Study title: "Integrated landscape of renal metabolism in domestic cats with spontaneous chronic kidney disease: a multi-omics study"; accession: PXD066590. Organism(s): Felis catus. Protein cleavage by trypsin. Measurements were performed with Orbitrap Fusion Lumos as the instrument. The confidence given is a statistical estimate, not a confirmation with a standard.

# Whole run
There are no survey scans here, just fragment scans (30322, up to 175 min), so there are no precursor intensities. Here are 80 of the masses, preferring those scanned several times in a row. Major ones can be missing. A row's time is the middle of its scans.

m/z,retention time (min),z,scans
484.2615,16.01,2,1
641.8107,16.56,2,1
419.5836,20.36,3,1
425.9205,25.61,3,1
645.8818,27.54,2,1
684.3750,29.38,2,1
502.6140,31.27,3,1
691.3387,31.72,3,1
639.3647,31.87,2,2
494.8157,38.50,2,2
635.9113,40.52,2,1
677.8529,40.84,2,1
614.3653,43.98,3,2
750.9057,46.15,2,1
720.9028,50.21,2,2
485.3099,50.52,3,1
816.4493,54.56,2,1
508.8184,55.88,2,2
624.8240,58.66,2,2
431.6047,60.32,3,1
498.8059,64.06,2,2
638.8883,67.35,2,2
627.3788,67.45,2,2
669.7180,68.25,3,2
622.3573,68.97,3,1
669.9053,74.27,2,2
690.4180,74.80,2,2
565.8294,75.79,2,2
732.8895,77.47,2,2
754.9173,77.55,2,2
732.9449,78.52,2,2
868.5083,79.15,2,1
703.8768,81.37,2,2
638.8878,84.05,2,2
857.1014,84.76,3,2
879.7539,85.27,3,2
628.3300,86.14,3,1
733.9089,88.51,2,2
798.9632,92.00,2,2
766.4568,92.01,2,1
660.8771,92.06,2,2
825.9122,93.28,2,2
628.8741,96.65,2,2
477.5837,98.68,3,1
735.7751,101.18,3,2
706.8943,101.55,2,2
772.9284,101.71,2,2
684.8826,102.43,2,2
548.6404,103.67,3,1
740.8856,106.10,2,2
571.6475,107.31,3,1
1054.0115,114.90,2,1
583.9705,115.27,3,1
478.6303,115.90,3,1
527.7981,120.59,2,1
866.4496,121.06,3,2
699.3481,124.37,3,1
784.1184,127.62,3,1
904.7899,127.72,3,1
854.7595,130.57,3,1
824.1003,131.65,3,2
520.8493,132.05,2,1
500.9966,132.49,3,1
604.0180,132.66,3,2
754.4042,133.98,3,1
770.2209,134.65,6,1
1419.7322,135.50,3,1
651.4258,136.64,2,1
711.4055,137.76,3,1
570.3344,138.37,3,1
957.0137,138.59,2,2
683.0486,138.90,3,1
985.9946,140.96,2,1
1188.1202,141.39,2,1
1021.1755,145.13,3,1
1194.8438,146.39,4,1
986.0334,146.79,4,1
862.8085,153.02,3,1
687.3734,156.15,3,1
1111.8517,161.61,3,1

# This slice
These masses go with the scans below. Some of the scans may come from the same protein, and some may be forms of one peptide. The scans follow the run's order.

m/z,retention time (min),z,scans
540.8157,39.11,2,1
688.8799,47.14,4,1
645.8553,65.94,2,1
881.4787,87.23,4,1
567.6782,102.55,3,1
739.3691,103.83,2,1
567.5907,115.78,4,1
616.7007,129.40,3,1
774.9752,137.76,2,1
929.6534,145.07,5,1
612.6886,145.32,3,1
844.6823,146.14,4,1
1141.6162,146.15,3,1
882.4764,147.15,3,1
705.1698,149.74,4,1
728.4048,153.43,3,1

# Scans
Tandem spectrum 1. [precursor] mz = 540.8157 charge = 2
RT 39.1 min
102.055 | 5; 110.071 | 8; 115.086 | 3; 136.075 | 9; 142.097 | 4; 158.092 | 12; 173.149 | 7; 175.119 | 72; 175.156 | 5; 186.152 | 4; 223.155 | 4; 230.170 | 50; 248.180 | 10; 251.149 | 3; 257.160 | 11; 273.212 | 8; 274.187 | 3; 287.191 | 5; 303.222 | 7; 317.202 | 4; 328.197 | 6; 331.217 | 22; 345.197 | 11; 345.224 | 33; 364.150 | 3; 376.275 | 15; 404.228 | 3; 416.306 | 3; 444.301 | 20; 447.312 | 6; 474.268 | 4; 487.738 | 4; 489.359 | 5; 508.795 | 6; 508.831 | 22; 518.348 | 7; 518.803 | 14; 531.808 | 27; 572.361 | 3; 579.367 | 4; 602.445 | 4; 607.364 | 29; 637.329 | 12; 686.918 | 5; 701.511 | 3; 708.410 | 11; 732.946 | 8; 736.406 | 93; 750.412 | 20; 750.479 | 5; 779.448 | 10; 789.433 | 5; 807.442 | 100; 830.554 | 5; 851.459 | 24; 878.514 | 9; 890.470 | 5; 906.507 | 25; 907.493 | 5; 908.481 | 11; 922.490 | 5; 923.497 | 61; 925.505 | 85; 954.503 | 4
Peak labels: 102.055 = immonium E, 136.075 = immonium Y, 158.092 = y1-NH3, 175.119 = y1, 230.170 = tag ion, 257.160 = y2-NH3, 274.187 = y2, 303.222 = a1, 328.197 = y3-NH3, 331.217 = b1, 345.224 = y3, 364.150 = internal YEA, 416.306 = a2, 444.301 = b2, 474.268 = y4, 531.808 = precursor-H2O^2, 579.367 = a3, 607.364 = b3, 637.329 = y5, 708.410 = a4, 736.406 = b4, 750.412 = y6, 779.448 = a5, 789.433 = b5-H2O, 807.442 = b5, 878.514 = a6, 906.507 = b6
Top hit: (+229.16)-TLYEAVR 0.99
From: Ribosomal protein (RPL10A, A0ABI8AAZ4)

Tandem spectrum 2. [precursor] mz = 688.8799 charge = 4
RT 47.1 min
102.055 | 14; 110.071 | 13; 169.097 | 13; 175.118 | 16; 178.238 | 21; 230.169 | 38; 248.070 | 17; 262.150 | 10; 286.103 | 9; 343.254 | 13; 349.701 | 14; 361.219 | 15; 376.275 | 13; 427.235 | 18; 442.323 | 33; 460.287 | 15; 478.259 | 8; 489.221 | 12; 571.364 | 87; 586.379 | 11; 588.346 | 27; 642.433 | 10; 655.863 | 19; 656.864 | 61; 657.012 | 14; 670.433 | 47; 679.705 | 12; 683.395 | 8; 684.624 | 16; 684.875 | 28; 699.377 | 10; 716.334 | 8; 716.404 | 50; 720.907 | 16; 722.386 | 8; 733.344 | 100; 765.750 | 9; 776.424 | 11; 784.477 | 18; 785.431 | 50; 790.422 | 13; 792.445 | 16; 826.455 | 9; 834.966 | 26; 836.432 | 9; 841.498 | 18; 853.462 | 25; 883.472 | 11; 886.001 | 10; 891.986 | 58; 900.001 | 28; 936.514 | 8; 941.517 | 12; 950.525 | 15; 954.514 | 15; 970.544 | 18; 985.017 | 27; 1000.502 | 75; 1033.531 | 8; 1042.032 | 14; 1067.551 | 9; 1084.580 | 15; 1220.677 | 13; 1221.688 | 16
Peak labels: 102.055 = immonium E, 110.071 = immonium H, 175.118 = y1, 230.169 = tag ion, 262.150 = y2, 343.254 = b1, 349.701 = y6-H2O^2, 361.219 = y3, 427.235 = y7^2, 442.323 = b2, 460.287 = y4, 571.364 = b3, 586.379 = internal VEK(+229.16), 588.346 = y5, 642.433 = a4, 657.012 = y15^3, 670.433 = b4, 679.705 = b14^3, 684.624 = precursor-NH3^4, 684.875 = precursor-NH3^4 M+1, 699.377 = y6-NH3, 716.404 = y6, 720.907 = y10^2, 722.386 = b15^3, 776.424 = y11-H2O^2, 784.477 = b5, 785.431 = y11^2, 834.966 = y12^2, 836.432 = y7-NH3, 841.498 = b6, 853.462 = y7, 883.472 = y13-NH3^2, 891.986 = y13^2, 900.001 = b12^2, 941.517 = b13-H2O^2, 950.525 = b13^2, 954.514 = y8, 970.544 = b7, 985.017 = y15^2, 1033.531 = y16-NH3^2, 1042.032 = y16^2, 1067.551 = b8-NH3, 1084.580 = b8
Top hit: (+229.16)-LVEVNGENVEK(+229.16)ETHQQVVSR 0.99
From: Na(+)/H(+) exchange regulatory cofactor NHE-RF (SLC9A3R1, A0ABI8AF27)

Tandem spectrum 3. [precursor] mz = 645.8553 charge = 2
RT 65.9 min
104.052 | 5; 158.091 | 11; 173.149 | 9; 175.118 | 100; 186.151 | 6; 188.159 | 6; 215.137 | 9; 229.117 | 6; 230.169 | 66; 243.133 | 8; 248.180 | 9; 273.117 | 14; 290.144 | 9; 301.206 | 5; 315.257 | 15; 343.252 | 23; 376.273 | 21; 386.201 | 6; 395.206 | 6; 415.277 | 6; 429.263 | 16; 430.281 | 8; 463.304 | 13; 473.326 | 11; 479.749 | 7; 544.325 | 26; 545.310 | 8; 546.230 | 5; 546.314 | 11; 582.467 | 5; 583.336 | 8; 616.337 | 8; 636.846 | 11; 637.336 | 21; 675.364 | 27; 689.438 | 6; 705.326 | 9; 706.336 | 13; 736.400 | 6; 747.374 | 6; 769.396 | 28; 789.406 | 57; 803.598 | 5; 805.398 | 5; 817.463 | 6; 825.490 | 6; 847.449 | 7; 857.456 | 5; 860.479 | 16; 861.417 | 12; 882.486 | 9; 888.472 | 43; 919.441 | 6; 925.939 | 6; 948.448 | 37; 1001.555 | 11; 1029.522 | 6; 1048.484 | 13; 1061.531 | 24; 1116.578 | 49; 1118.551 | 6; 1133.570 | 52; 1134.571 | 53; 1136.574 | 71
Peak labels: 104.052 = immonium M, 158.091 = y1-NH3, 175.118 = y1, 229.117 = internal ID, 230.169 = tag ion, 273.117 = y2-NH3, 290.144 = y2, 315.257 = a1, 343.252 = b1, 386.201 = y3-NH3, 430.281 = b2, 544.325 = b3, 616.337 = y5, 636.846 = precursor-H2O^2, 637.336 = precursor-NH3^2, 675.364 = b4, 747.374 = y6, 789.406 = b5, 860.479 = a6, 861.417 = y7, 888.472 = b6, 948.448 = y8, 1001.555 = b7, 1116.578 = b8
Top hit: (+229.16)-LSNMNVIDR 0.99
From: Aminopeptidase (NPEPPS, A0ABI7XWW4)

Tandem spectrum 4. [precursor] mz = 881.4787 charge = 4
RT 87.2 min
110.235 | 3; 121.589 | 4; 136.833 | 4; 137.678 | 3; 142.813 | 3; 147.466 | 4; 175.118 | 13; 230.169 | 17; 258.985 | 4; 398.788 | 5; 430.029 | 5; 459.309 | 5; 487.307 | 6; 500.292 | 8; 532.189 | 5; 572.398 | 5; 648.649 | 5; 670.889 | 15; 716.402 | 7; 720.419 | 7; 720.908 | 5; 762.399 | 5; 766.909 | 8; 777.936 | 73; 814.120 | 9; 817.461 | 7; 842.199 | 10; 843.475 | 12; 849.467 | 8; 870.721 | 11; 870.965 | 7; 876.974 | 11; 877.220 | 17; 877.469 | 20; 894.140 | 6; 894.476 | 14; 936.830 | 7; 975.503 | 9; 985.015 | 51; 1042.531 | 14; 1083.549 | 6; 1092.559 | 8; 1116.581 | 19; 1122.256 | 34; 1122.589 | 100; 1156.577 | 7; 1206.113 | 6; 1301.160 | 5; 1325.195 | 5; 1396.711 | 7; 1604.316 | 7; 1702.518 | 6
Against scan 2, the neutral mass is about 770.40 Da heavier. Shared peaks include scan 2's y1, y6, y10^2 and y15^2.
Peak labels: 175.118 = y1, 230.169 = tag ion, 459.309 = a3, 487.307 = b3, 500.292 = b8^2, 670.889 = b11^2, 716.402 = y6, 720.419 = b12^2, 720.908 = y10^2, 777.936 = b13^2, 814.120 = b19^3, 843.475 = b7, 870.965 = b15^2, 876.974 = precursor-H2O^4, 877.220 = precursor-NH3^4, 877.469 = precursor-NH3^4 M+1, 894.140 = y21^3, 894.476 = y21^3 M+1, 985.015 = y15^2, 1042.531 = y16^2, 1083.549 = y9, 1156.577 = y18^2, 1206.113 = y19^2
Top hit: (+229.16)-SGLLAGDRLVEVN(+0.98)GENVEK(+229.16)ETHQQVVSR 0.90
From: Na(+)/H(+) exchange regulatory cofactor NHE-RF (SLC9A3R1, A0ABI8AF27)

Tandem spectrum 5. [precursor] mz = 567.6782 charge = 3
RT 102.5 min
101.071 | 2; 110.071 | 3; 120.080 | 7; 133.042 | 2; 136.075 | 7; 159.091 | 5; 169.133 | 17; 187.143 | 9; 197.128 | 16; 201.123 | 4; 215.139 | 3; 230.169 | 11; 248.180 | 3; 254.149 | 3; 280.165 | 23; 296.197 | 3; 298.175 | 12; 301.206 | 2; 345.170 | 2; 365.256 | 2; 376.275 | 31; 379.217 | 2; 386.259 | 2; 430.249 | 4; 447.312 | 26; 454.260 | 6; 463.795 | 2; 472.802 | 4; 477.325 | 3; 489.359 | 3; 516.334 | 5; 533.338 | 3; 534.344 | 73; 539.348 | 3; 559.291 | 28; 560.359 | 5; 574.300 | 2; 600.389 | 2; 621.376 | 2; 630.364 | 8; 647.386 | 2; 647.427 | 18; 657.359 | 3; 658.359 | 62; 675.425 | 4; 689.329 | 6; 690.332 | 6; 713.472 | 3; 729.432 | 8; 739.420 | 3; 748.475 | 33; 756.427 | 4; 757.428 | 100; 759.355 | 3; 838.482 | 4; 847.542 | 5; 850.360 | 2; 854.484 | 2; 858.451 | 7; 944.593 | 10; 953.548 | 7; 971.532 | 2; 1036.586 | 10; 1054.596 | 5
Peak labels: 169.133 = internal VP-CO, 187.143 = internal TI-CO, 197.128 = internal VP, 201.123 = internal VT, 215.139 = internal TI, 230.169 = tag ion, 280.165 = internal PVT-H2O, 296.197 = internal VVP, 298.175 = internal PVT, 301.206 = b1, 376.275 = y1, 430.249 = b2, 447.312 = y2, 463.795 = y7-H2O^2, 472.802 = y7^2, 516.334 = y3-H2O, 534.344 = y3, 559.291 = b3, 630.364 = a4, 647.427 = y4, 658.359 = b4, 729.432 = a5, 739.420 = b5-H2O, 748.475 = y5, 757.428 = b5, 847.542 = y6, 854.484 = b6, 944.593 = y7, 953.548 = b7, 1036.586 = b8-H2O, 1054.596 = b8
Top hit: (+229.16)-AEEVVPVTISAK(+229.16) 0.99
From: Acetyl-CoA acetyltransferase, mitochondrial (ACAT1, A0ABI7XE45)

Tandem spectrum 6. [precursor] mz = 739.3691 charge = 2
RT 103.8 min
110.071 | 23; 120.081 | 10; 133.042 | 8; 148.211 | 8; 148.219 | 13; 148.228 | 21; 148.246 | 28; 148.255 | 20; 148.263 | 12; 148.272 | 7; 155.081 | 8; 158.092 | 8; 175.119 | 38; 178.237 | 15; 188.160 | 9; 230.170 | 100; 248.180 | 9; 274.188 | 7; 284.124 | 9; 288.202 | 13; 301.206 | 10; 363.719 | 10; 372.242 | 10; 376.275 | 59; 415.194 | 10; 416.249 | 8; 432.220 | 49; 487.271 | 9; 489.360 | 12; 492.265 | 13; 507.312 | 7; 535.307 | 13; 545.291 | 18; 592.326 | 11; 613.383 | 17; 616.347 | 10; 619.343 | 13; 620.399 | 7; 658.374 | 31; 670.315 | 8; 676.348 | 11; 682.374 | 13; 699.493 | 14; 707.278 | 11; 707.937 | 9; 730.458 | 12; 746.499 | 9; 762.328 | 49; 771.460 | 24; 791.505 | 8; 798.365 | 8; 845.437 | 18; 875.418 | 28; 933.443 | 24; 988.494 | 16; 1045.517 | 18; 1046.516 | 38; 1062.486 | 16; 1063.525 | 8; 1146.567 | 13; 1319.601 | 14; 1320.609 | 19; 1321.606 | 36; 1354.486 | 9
Peak labels: 133.042 = immonium C(cam), 158.092 = y1-NH3, 175.119 = y1, 230.170 = tag ion, 415.194 = y3-NH3, 416.249 = b1, 432.220 = y3, 545.291 = b2, 658.374 = b3, 707.278 = y5, 771.460 = b4, 933.443 = y7, 1046.516 = b6, 1062.486 = y8
Top hit: (+229.16)-WELIC(+57.02)DQER 0.99
From: Formin like 1 (FMNL1, A0ABI7WYB4)

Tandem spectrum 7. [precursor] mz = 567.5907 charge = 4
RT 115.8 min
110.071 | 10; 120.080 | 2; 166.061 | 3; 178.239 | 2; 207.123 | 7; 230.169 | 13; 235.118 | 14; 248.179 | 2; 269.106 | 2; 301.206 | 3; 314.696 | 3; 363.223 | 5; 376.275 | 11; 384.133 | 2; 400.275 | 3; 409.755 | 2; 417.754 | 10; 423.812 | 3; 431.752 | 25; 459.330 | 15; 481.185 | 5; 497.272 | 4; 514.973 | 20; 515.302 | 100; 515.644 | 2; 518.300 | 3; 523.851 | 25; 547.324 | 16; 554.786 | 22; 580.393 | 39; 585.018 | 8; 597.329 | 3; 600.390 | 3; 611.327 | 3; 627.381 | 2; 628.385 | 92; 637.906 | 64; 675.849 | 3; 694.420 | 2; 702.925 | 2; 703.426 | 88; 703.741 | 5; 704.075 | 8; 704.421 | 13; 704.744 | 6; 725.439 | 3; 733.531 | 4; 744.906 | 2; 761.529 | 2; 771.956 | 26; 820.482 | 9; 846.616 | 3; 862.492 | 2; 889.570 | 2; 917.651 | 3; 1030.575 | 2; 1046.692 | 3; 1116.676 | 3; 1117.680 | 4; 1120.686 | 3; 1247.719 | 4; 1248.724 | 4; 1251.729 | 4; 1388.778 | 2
Peak labels: 110.071 = immonium H, 207.123 = internal PH-CO, 230.169 = tag ion, 235.118 = internal PH, 269.106 = internal HM, 301.206 = b1, 376.275 = y1, 384.133 = internal HMD, 400.275 = b2, 423.812 = y3^2, 431.752 = b6^2, 459.330 = y4^2, 481.185 = internal PHMD, 497.272 = b7^2, 514.973 = y9^3, 515.302 = b3, 523.851 = y5^2, 547.324 = y10^3, 554.786 = b8^2, 580.393 = y6^2, 585.018 = y11^3, 600.390 = a4, 611.327 = b9^2, 628.385 = b4, 637.906 = y7^2, 675.849 = b10^2, 694.420 = y8-H2O^2, 703.426 = y8^2, 725.439 = b5, 733.531 = y2, 771.956 = y9^2, 820.482 = y10^2, 846.616 = y3, 862.492 = b6, 917.651 = y4, 1046.692 = y5
Top hit: (+229.16)-AVDIPHMDIEALK(+229.16)K(+229.16) 0.99
From: Ribosomal protein (RPL10A, A0ABI8AAZ4)

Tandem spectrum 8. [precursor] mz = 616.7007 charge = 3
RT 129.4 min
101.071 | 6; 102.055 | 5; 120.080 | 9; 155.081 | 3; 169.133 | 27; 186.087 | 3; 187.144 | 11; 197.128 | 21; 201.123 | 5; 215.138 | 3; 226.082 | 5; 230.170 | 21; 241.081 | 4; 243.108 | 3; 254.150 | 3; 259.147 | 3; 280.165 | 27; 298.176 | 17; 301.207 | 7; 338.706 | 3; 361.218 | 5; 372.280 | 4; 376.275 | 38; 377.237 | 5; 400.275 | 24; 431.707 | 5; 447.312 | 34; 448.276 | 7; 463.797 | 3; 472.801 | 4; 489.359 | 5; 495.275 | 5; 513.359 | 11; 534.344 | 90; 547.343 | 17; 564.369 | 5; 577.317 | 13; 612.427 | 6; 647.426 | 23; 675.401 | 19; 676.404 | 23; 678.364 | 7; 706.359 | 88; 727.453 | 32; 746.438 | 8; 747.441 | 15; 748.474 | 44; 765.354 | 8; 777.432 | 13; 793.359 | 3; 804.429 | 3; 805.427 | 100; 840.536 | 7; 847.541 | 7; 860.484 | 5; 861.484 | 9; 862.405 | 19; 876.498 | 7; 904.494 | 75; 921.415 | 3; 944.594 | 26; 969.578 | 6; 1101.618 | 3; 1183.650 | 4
Compared with scan 5, the neutral mass is about 147.07 Da heavier. The peaks in common include scan 5's y1, y2, y3, y4, y5, y6, y7 and y7^2. Shifted by that mass: that scan's b1 to 448.276 (b2 here), b2 to 577.317 (b3 here), b3 to 706.359 (b4 here), b4 to 805.427 (b5 here), b5 to 904.494 (b6 here).
Peak labels: 102.055 = immonium E, 120.080 = immonium F, 169.133 = internal VP-CO, 187.144 = internal TI-CO, 197.128 = internal VP, 201.123 = internal VT, 215.138 = internal TI, 230.170 = tag ion, 280.165 = internal PVT-H2O, 298.176 = internal PVT, 376.275 = y1, 377.237 = b1, 447.312 = y2, 448.276 = b2, 463.797 = y7-H2O^2, 472.801 = y7^2, 534.344 = y3, 577.317 = b3, 647.426 = y4, 678.364 = a4, 706.359 = b4, 748.474 = y5, 777.432 = a5, 805.427 = b5, 847.541 = y6, 876.498 = a6, 904.494 = b6, 944.594 = y7, 1183.650 = b9-H2O
Top hit: (+229.16)-FAEEVVPVTISAK(+229.16) 0.99
From: Acetyl-CoA acetyltransferase, mitochondrial (ACAT1, A0ABI7XE45)

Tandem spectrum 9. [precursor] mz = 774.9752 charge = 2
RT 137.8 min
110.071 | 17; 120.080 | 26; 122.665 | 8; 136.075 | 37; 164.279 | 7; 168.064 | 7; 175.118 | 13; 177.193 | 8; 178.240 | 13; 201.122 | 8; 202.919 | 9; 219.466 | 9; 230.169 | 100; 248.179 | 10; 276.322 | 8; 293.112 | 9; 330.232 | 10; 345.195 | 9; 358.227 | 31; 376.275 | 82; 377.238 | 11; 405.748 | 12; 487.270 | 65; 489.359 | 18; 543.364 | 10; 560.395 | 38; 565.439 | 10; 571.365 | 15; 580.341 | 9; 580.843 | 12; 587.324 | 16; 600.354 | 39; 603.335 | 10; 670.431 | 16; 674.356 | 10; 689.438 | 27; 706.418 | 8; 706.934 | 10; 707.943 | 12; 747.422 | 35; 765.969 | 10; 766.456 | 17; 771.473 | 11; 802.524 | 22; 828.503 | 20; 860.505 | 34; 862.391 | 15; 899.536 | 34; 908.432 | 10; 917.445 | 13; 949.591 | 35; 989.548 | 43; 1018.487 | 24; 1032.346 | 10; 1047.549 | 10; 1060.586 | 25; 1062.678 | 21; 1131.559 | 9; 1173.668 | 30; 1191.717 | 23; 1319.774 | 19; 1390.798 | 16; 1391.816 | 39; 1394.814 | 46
Peak labels: 120.080 = immonium F, 230.169 = tag ion, 330.232 = a1, 358.227 = b1, 376.275 = y1, 487.270 = b2, 489.359 = y2, 543.364 = y3-NH3, 560.395 = y3, 600.354 = b3, 689.438 = y4, 747.422 = b4, 765.969 = precursor-H2O^2, 766.456 = precursor-NH3^2, 802.524 = y5, 860.505 = b5, 949.591 = y6, 989.548 = b6, 1060.586 = b7, 1062.678 = y7, 1173.668 = b8, 1191.717 = y8
Top hit: (+229.16)-QELFLEALK(+229.16) 0.99
From: IgG receptor FcRn large subunit p51 (FCGRT, A0ABI7ZP68)
Probable second peptide in the scan: (+229.16)-DLLVTGAYEITDQSGGAGGLR (3+, m/z 774.74): 175.118 = y1, 571.365 = b3, 587.324 = y7, 670.431 = b4, 674.356 = y8, 771.473 = b5, 828.503 = b6, 899.536 = b7, 917.445 = y10, 1018.487 = y11, 1131.559 = y12

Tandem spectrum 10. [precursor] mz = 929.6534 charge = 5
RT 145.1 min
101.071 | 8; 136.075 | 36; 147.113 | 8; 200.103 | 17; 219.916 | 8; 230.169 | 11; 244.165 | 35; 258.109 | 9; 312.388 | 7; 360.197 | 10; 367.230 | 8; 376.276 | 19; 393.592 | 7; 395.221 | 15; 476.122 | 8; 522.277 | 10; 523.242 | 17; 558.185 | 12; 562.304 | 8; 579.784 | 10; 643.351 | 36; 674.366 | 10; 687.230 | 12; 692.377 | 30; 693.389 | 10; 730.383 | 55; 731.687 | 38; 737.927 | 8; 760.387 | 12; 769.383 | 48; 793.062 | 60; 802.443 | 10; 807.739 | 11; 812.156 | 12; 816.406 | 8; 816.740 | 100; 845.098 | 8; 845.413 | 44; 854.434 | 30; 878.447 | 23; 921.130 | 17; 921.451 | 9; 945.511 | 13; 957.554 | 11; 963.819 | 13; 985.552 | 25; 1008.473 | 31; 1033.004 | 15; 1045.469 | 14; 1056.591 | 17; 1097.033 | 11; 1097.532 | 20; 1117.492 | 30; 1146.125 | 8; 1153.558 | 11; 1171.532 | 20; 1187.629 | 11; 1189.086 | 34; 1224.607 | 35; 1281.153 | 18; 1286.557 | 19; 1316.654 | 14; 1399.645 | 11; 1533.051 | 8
Peak labels: 101.071 = immonium Q, 136.075 = immonium Y, 200.103 = internal AQ, 230.169 = tag ion, 258.109 = internal EQ, 360.197 = y3, 367.230 = b1, 523.242 = b7^2, 579.784 = b8^2, 643.351 = y6, 730.383 = y7, 731.687 = b17^3, 769.383 = b18^3, 793.062 = b19^3, 816.740 = b20^3, 845.413 = y8, 854.434 = b21^3, 963.819 = b24^3, 1008.473 = y9, 1033.004 = b16^2, 1045.469 = b7, 1097.033 = b17^2, 1097.532 = b17^2 M+1, 1153.558 = b18^2, 1171.532 = y10, 1189.086 = b19^2, 1224.607 = b20^2, 1281.153 = b21^2, 1286.557 = y11, 1316.654 = b22^2, 1399.645 = y12
Top hit: (+229.16)-HEAFESDLAAHQDRVEQIAAIAQELNELDYYDSPSVNAR 0.99
From: Actinin alpha 1 (ACTN1, A0ABI8AET1)

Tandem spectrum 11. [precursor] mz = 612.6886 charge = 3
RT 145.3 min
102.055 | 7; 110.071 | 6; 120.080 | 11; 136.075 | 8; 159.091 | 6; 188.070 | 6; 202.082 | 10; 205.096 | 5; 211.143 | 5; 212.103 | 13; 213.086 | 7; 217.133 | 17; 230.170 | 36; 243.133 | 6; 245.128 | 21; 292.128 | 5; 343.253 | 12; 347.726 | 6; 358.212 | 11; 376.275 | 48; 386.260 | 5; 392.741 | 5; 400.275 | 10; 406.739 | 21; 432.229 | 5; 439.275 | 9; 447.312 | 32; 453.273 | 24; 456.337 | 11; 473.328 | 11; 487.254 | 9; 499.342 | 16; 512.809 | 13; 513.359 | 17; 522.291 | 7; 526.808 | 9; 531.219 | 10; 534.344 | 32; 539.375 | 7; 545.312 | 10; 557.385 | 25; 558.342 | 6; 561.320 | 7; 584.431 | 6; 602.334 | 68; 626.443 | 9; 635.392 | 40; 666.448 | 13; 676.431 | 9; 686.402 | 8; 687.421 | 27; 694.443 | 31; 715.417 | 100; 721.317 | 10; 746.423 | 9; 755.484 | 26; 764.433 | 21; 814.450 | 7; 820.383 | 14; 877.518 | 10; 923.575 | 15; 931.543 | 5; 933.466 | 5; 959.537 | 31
Peak labels: 102.055 = immonium E, 120.080 = immonium F, 211.143 = internal IP, 217.133 = internal PF-CO, 230.170 = tag ion, 243.133 = internal LE, 245.128 = internal PF, 358.212 = internal IPF, 376.275 = y1, 432.229 = b2, 447.312 = y2, 487.254 = internal PFLE, 534.344 = y3, 545.312 = b3, 561.320 = y8^2, 602.334 = b4, 635.392 = y4, 687.421 = a5, 715.417 = b5, 764.433 = y5, 877.518 = y6, 931.543 = a7, 959.537 = b7
Top hit: (+229.16)-DSLGIPFLETSAK(+229.16) 0.99
From: small monomeric GTPase (RAB1A, A0ABI7ZMN3)

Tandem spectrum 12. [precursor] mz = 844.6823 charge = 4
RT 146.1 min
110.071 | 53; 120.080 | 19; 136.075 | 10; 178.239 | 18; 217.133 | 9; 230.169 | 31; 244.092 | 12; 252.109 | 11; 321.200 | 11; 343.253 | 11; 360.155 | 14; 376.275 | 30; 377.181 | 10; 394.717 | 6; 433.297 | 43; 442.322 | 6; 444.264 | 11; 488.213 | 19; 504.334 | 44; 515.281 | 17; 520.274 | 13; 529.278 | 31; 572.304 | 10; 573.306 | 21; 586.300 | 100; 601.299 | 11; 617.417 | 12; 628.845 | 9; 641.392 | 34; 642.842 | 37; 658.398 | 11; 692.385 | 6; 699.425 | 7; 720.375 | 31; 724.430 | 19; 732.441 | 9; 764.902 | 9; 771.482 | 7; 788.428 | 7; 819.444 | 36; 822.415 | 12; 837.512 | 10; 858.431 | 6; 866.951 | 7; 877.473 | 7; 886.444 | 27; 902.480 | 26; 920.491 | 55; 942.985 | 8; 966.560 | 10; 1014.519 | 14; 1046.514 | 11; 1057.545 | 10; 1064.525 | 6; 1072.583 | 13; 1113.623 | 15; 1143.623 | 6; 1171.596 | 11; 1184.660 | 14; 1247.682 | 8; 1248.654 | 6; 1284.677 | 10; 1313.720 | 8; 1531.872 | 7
Peak labels: 110.071 = immonium H, 120.080 = immonium F, 230.169 = tag ion, 244.092 = internal DQ, 252.109 = internal HN, 321.200 = y4^2, 360.155 = internal PFD, 376.275 = y1, 394.717 = y5^2, 433.297 = y2, 444.264 = b2, 488.213 = internal PFDQ, 504.334 = y3, 520.274 = b7-H2O^2, 529.278 = b7^2, 573.306 = b3, 586.300 = b8^2, 601.299 = internal PFDQI, 641.392 = y4, 642.842 = b9^2, 692.385 = a4, 720.375 = b4, 724.430 = y5-CH4SO, 764.902 = b11^2, 788.428 = y5, 819.444 = b5, 822.415 = b12^2, 837.512 = y6-CH4SO, 858.431 = y13-NH3^2, 866.951 = y13^2, 886.444 = b13^2, 902.480 = b6-H2O, 920.491 = b6, 942.985 = b14^2, 966.560 = y7-CH4SO, 1014.519 = y16-CH4SO^2, 1046.514 = y16^2, 1057.545 = b7, 1064.525 = b16^2, 1113.623 = y8-CH4SO, 1171.596 = b8, 1184.660 = y9-CH4SO, 1248.654 = y9, 1284.677 = b9
Top hit: (+229.16)-VDEFVTHNLPFDQINEAFELM(+15.99)HAGK(+229.16) 0.99
From: S-(hydroxymethyl)glutathione dehydrogenase (ADH5, A0ABI7ZZ88)
Probable second peptide in the scan: (+229.16)-LVSELWDAGIK(+229.16) (2+, m/z 845.00): 442.322 = b2, 617.417 = y4, 658.398 = b4, 732.441 = y5, 771.482 = b5, 1072.583 = b7, 1143.623 = b8, 1247.682 = y9, 1313.720 = b10

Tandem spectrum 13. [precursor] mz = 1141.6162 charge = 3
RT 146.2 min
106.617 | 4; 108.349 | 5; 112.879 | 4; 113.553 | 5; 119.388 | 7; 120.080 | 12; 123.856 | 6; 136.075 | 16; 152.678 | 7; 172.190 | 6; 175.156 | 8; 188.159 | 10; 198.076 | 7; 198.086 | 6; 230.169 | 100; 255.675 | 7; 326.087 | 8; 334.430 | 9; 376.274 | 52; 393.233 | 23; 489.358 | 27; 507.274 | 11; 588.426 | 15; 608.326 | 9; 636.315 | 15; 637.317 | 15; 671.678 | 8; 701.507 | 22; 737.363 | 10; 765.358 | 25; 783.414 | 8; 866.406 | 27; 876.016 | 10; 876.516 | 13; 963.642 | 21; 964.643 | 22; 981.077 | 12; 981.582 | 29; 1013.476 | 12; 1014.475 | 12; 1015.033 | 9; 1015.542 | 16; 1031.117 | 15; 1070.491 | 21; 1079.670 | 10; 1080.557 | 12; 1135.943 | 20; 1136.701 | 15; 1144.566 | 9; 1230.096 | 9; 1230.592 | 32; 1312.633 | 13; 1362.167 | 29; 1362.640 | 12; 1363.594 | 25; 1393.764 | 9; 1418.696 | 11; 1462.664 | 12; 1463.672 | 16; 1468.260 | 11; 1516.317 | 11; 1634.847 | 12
Peak labels: 120.080 = immonium F, 136.075 = immonium Y, 230.169 = tag ion, 376.274 = y1, 393.233 = b1, 489.358 = y2, 507.274 = b2, 588.426 = y3, 608.326 = a3, 636.315 = b3, 637.317 = b3 M+1, 701.507 = y4, 737.363 = a4, 765.358 = b4, 866.406 = b5, 876.016 = y11^2, 876.516 = y11^2 M+1, 963.642 = y6, 964.643 = y6 M+1, 981.077 = y13^2, 981.582 = y13^2 M+1, 1013.476 = b6, 1014.475 = b6 M+1, 1015.033 = b13^2, 1015.542 = b13^2 M+1, 1070.491 = b7, 1230.096 = b17^2, 1230.592 = b17^2 M+1, 1393.764 = y10
Top hit: (+229.16)-YNEETFGYEVPIK(+229.16)EEGDYVLVLK(+229.16) at M+1 0.75
From: Malectin domain-containing protein (MLEC, A0ABI7YKU8), if the peptide is right

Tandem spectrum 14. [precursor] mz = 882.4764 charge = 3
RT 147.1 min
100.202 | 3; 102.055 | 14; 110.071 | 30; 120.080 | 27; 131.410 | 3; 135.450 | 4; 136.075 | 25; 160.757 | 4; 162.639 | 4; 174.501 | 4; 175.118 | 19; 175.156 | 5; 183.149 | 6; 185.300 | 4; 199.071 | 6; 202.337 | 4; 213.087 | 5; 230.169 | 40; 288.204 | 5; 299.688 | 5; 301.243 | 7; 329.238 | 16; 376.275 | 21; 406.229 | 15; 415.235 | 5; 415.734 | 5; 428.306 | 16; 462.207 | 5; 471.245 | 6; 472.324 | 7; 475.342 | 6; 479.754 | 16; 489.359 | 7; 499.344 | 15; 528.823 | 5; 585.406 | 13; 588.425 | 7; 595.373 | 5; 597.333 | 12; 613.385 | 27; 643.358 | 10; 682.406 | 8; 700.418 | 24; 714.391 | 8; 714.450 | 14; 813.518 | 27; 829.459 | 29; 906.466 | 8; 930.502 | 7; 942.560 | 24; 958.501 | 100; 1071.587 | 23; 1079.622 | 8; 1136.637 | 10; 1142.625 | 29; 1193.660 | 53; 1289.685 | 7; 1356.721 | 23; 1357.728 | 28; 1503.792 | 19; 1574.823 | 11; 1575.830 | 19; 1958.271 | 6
Peak labels: 102.055 = immonium E, 110.071 = immonium H, 120.080 = immonium F, 136.075 = immonium Y, 175.118 = y1, 230.169 = tag ion, 288.204 = y2, 301.243 = a1, 329.238 = b1, 428.306 = b2, 471.245 = internal EVEL, 472.324 = y4, 499.344 = b3, 585.406 = y5, 595.373 = b4-H2O, 597.333 = y11^2, 613.385 = b4, 682.406 = b5-H2O, 700.418 = b5, 714.450 = y6, 813.518 = y7, 829.459 = b6, 930.502 = a7, 942.560 = y8, 958.501 = b7, 1071.587 = b8, 1079.622 = y9, 1136.637 = y10, 1142.625 = b9, 1193.660 = y11, 1289.685 = b10, 1356.721 = y12, 1357.728 = y12 M+1, 1503.792 = y13, 1574.823 = y14, 1575.830 = y14 M+1
Top hit: (+229.16)-VVANSEEIAFYGGHEVELALLR 0.99
From: ATP binding cassette subfamily D member 1 (ABCD1, A0ABI7VXG5)

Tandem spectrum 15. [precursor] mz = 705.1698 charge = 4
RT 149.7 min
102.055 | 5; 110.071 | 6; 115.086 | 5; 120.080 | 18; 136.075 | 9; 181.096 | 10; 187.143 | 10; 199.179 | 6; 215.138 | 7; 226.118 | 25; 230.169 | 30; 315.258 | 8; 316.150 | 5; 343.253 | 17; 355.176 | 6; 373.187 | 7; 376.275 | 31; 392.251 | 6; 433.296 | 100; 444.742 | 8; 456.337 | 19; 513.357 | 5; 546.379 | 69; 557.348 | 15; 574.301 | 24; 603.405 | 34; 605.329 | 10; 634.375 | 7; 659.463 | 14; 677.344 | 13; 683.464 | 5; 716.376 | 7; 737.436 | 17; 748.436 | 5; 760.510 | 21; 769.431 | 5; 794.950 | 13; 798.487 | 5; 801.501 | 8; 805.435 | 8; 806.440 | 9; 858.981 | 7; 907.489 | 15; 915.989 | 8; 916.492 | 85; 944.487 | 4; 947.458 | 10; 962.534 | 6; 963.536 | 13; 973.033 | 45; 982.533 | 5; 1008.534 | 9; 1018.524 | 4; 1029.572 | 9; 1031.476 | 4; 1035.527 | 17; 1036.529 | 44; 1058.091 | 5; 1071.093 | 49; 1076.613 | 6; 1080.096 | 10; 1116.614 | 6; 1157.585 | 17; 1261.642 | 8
Peak labels: 102.055 = immonium E, 120.080 = immonium F, 187.143 = internal IT-CO, 215.138 = internal IT, 230.169 = tag ion, 315.258 = a1, 343.253 = b1, 376.275 = y1, 433.296 = y2, 456.337 = b2, 546.379 = y3, 603.405 = b3, 659.463 = y4, 716.376 = internal DK(+229.16)DQ, 737.436 = b9^2, 760.510 = y5, 794.950 = b10^2, 801.501 = b5, 858.981 = b11^2, 907.489 = b12-H2O^2, 916.492 = b12^2, 973.033 = b13^2, 1029.572 = b14^2, 1071.093 = b15-H2O^2, 1080.096 = b15^2, 1116.614 = b8
Top hit: (+229.16)-IIFPTAEDK(+229.16)DQDLITIIGK(+229.16) 0.99
From: Vigilin (HDLBP, A0ABI7XHM9)

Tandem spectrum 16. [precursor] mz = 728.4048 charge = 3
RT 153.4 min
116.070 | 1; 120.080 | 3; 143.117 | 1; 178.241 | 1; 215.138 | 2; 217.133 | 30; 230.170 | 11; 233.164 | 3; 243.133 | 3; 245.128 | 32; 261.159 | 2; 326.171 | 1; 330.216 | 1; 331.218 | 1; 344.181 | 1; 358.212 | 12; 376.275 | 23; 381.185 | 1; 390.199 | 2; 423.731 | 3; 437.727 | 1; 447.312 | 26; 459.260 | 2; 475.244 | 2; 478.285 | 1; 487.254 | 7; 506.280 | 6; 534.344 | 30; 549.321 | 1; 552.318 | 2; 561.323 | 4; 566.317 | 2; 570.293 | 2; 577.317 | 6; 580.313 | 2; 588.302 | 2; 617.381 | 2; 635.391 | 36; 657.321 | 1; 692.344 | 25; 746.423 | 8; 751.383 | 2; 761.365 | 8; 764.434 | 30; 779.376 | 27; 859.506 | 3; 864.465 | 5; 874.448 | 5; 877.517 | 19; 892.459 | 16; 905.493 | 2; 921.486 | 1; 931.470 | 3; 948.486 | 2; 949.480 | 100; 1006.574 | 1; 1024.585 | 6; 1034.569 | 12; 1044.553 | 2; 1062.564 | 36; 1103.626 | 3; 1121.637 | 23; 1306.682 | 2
Against scan 11, the neutral mass is about 347.15 Da heavier. The peaks in common include that scan's y1, y2, y3, y4, y5, y6 and y8^2. Moved by the same mass: that scan's b2 to 779.376 (b5 here), b3 to 892.459 (b6 here), b4 to 949.480 (b7 here), b5 to 1062.564 (b8 here), b7 to 1306.682 (b10 here).
Peak labels: 120.080 = immonium F, 215.138 = internal LE-CO, 217.133 = internal PF-CO, 230.170 = tag ion, 233.164 = internal FL-CO, 243.133 = internal LE, 245.128 = internal PF, 261.159 = internal FL, 326.171 = internal LET-H2O, 331.218 = a1, 344.181 = internal LET, 358.212 = internal IPF, 376.275 = y1, 390.199 = internal FLE, 447.312 = y2, 478.285 = a2, 487.254 = internal PFLE, 506.280 = b2, 534.344 = y3, 549.321 = a3, 552.318 = y8-H2O^2, 561.323 = y8^2, 577.317 = b3, 588.302 = internal PFLET, 617.381 = y4-H2O, 635.391 = y4, 692.344 = b4, 751.383 = a5, 761.365 = b5-H2O, 764.434 = y5, 779.376 = b5, 859.506 = y6-H2O, 864.465 = a6, 874.448 = b6-H2O, 877.517 = y6, 892.459 = b6, 921.486 = a7, 931.470 = b7-H2O, 949.480 = b7, 1006.574 = y7-H2O, 1024.585 = y7, 1034.569 = a8, 1044.553 = b8-H2O, 1062.564 = b8, 1103.626 = y8-H2O, 1121.637 = y8, 1306.682 = b10
Top hit: (+229.16)-EFADSLGIPFLETSAK(+229.16) 0.99
From: small monomeric GTPase (RAB1A, A0ABI7ZMN3)

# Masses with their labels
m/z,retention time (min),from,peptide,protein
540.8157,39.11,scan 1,(+229.16)-TLYEAVR,RPL10A
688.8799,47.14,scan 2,(+229.16)-LVEVNGENVEK(+229.16)ETHQQVVSR,SLC9A3R1
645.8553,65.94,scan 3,(+229.16)-LSNMNVIDR,NPEPPS
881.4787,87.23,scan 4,(+229.16)-SGLLAGDRLVEVN(+0.98)GENVEK(+229.16)ETHQQVVSR,SLC9A3R1
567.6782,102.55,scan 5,(+229.16)-AEEVVPVTISAK(+229.16),ACAT1
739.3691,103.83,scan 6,(+229.16)-WELIC(+57.02)DQER,FMNL1
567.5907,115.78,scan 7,(+229.16)-AVDIPHMDIEALK(+229.16)K(+229.16),RPL10A
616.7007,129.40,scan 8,(+229.16)-FAEEVVPVTISAK(+229.16),ACAT1
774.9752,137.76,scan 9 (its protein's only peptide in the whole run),(+229.16)-QELFLEALK(+229.16),FCGRT (rests on one peptide)
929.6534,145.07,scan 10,(+229.16)-HEAFESDLAAHQDRVEQIAAIAQELNELDYYDSPSVNAR,ACTN1
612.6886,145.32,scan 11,(+229.16)-DSLGIPFLETSAK(+229.16),RAB1A
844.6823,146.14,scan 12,(+229.16)-VDEFVTHNLPFDQINEAFELM(+15.99)HAGK(+229.16),ADH5
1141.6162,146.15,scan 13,(+229.16)-YNEETFGYEVPIK(+229.16)EEGDYVLVLK(+229.16) at M+1 (uncertain),"MLEC, if the peptide is right"
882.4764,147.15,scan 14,(+229.16)-VVANSEEIAFYGGHEVELALLR,ABCD1
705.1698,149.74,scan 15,(+229.16)-IIFPTAEDK(+229.16)DQDLITIIGK(+229.16),HDLBP
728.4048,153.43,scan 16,(+229.16)-EFADSLGIPFLETSAK(+229.16),RAB1A

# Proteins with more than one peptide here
- Scans 1 and 7: 2 peptides of Ribosomal protein (RPL10A, A0ABI8AAZ4). These scans cover residues 9-15 and 52-65 of its 190 residues.
- Scans 2 and 4: 2 peptides of Na(+)/H(+) exchange regulatory cofactor NHE-RF (SLC9A3R1, A0ABI8AF27). These scans cover residues 51-78 of its 366 residues.
- Scans 5 and 8: 2 peptides of Acetyl-CoA acetyltransferase, mitochondrial (ACAT1, A0ABI7XE45). These scans cover residues 231-243 of its 427 residues.
- Scans 11 and 16: 2 peptides of small monomeric GTPase (RAB1A, A0ABI7ZMN3). These scans cover residues 183-198 of its 247 residues.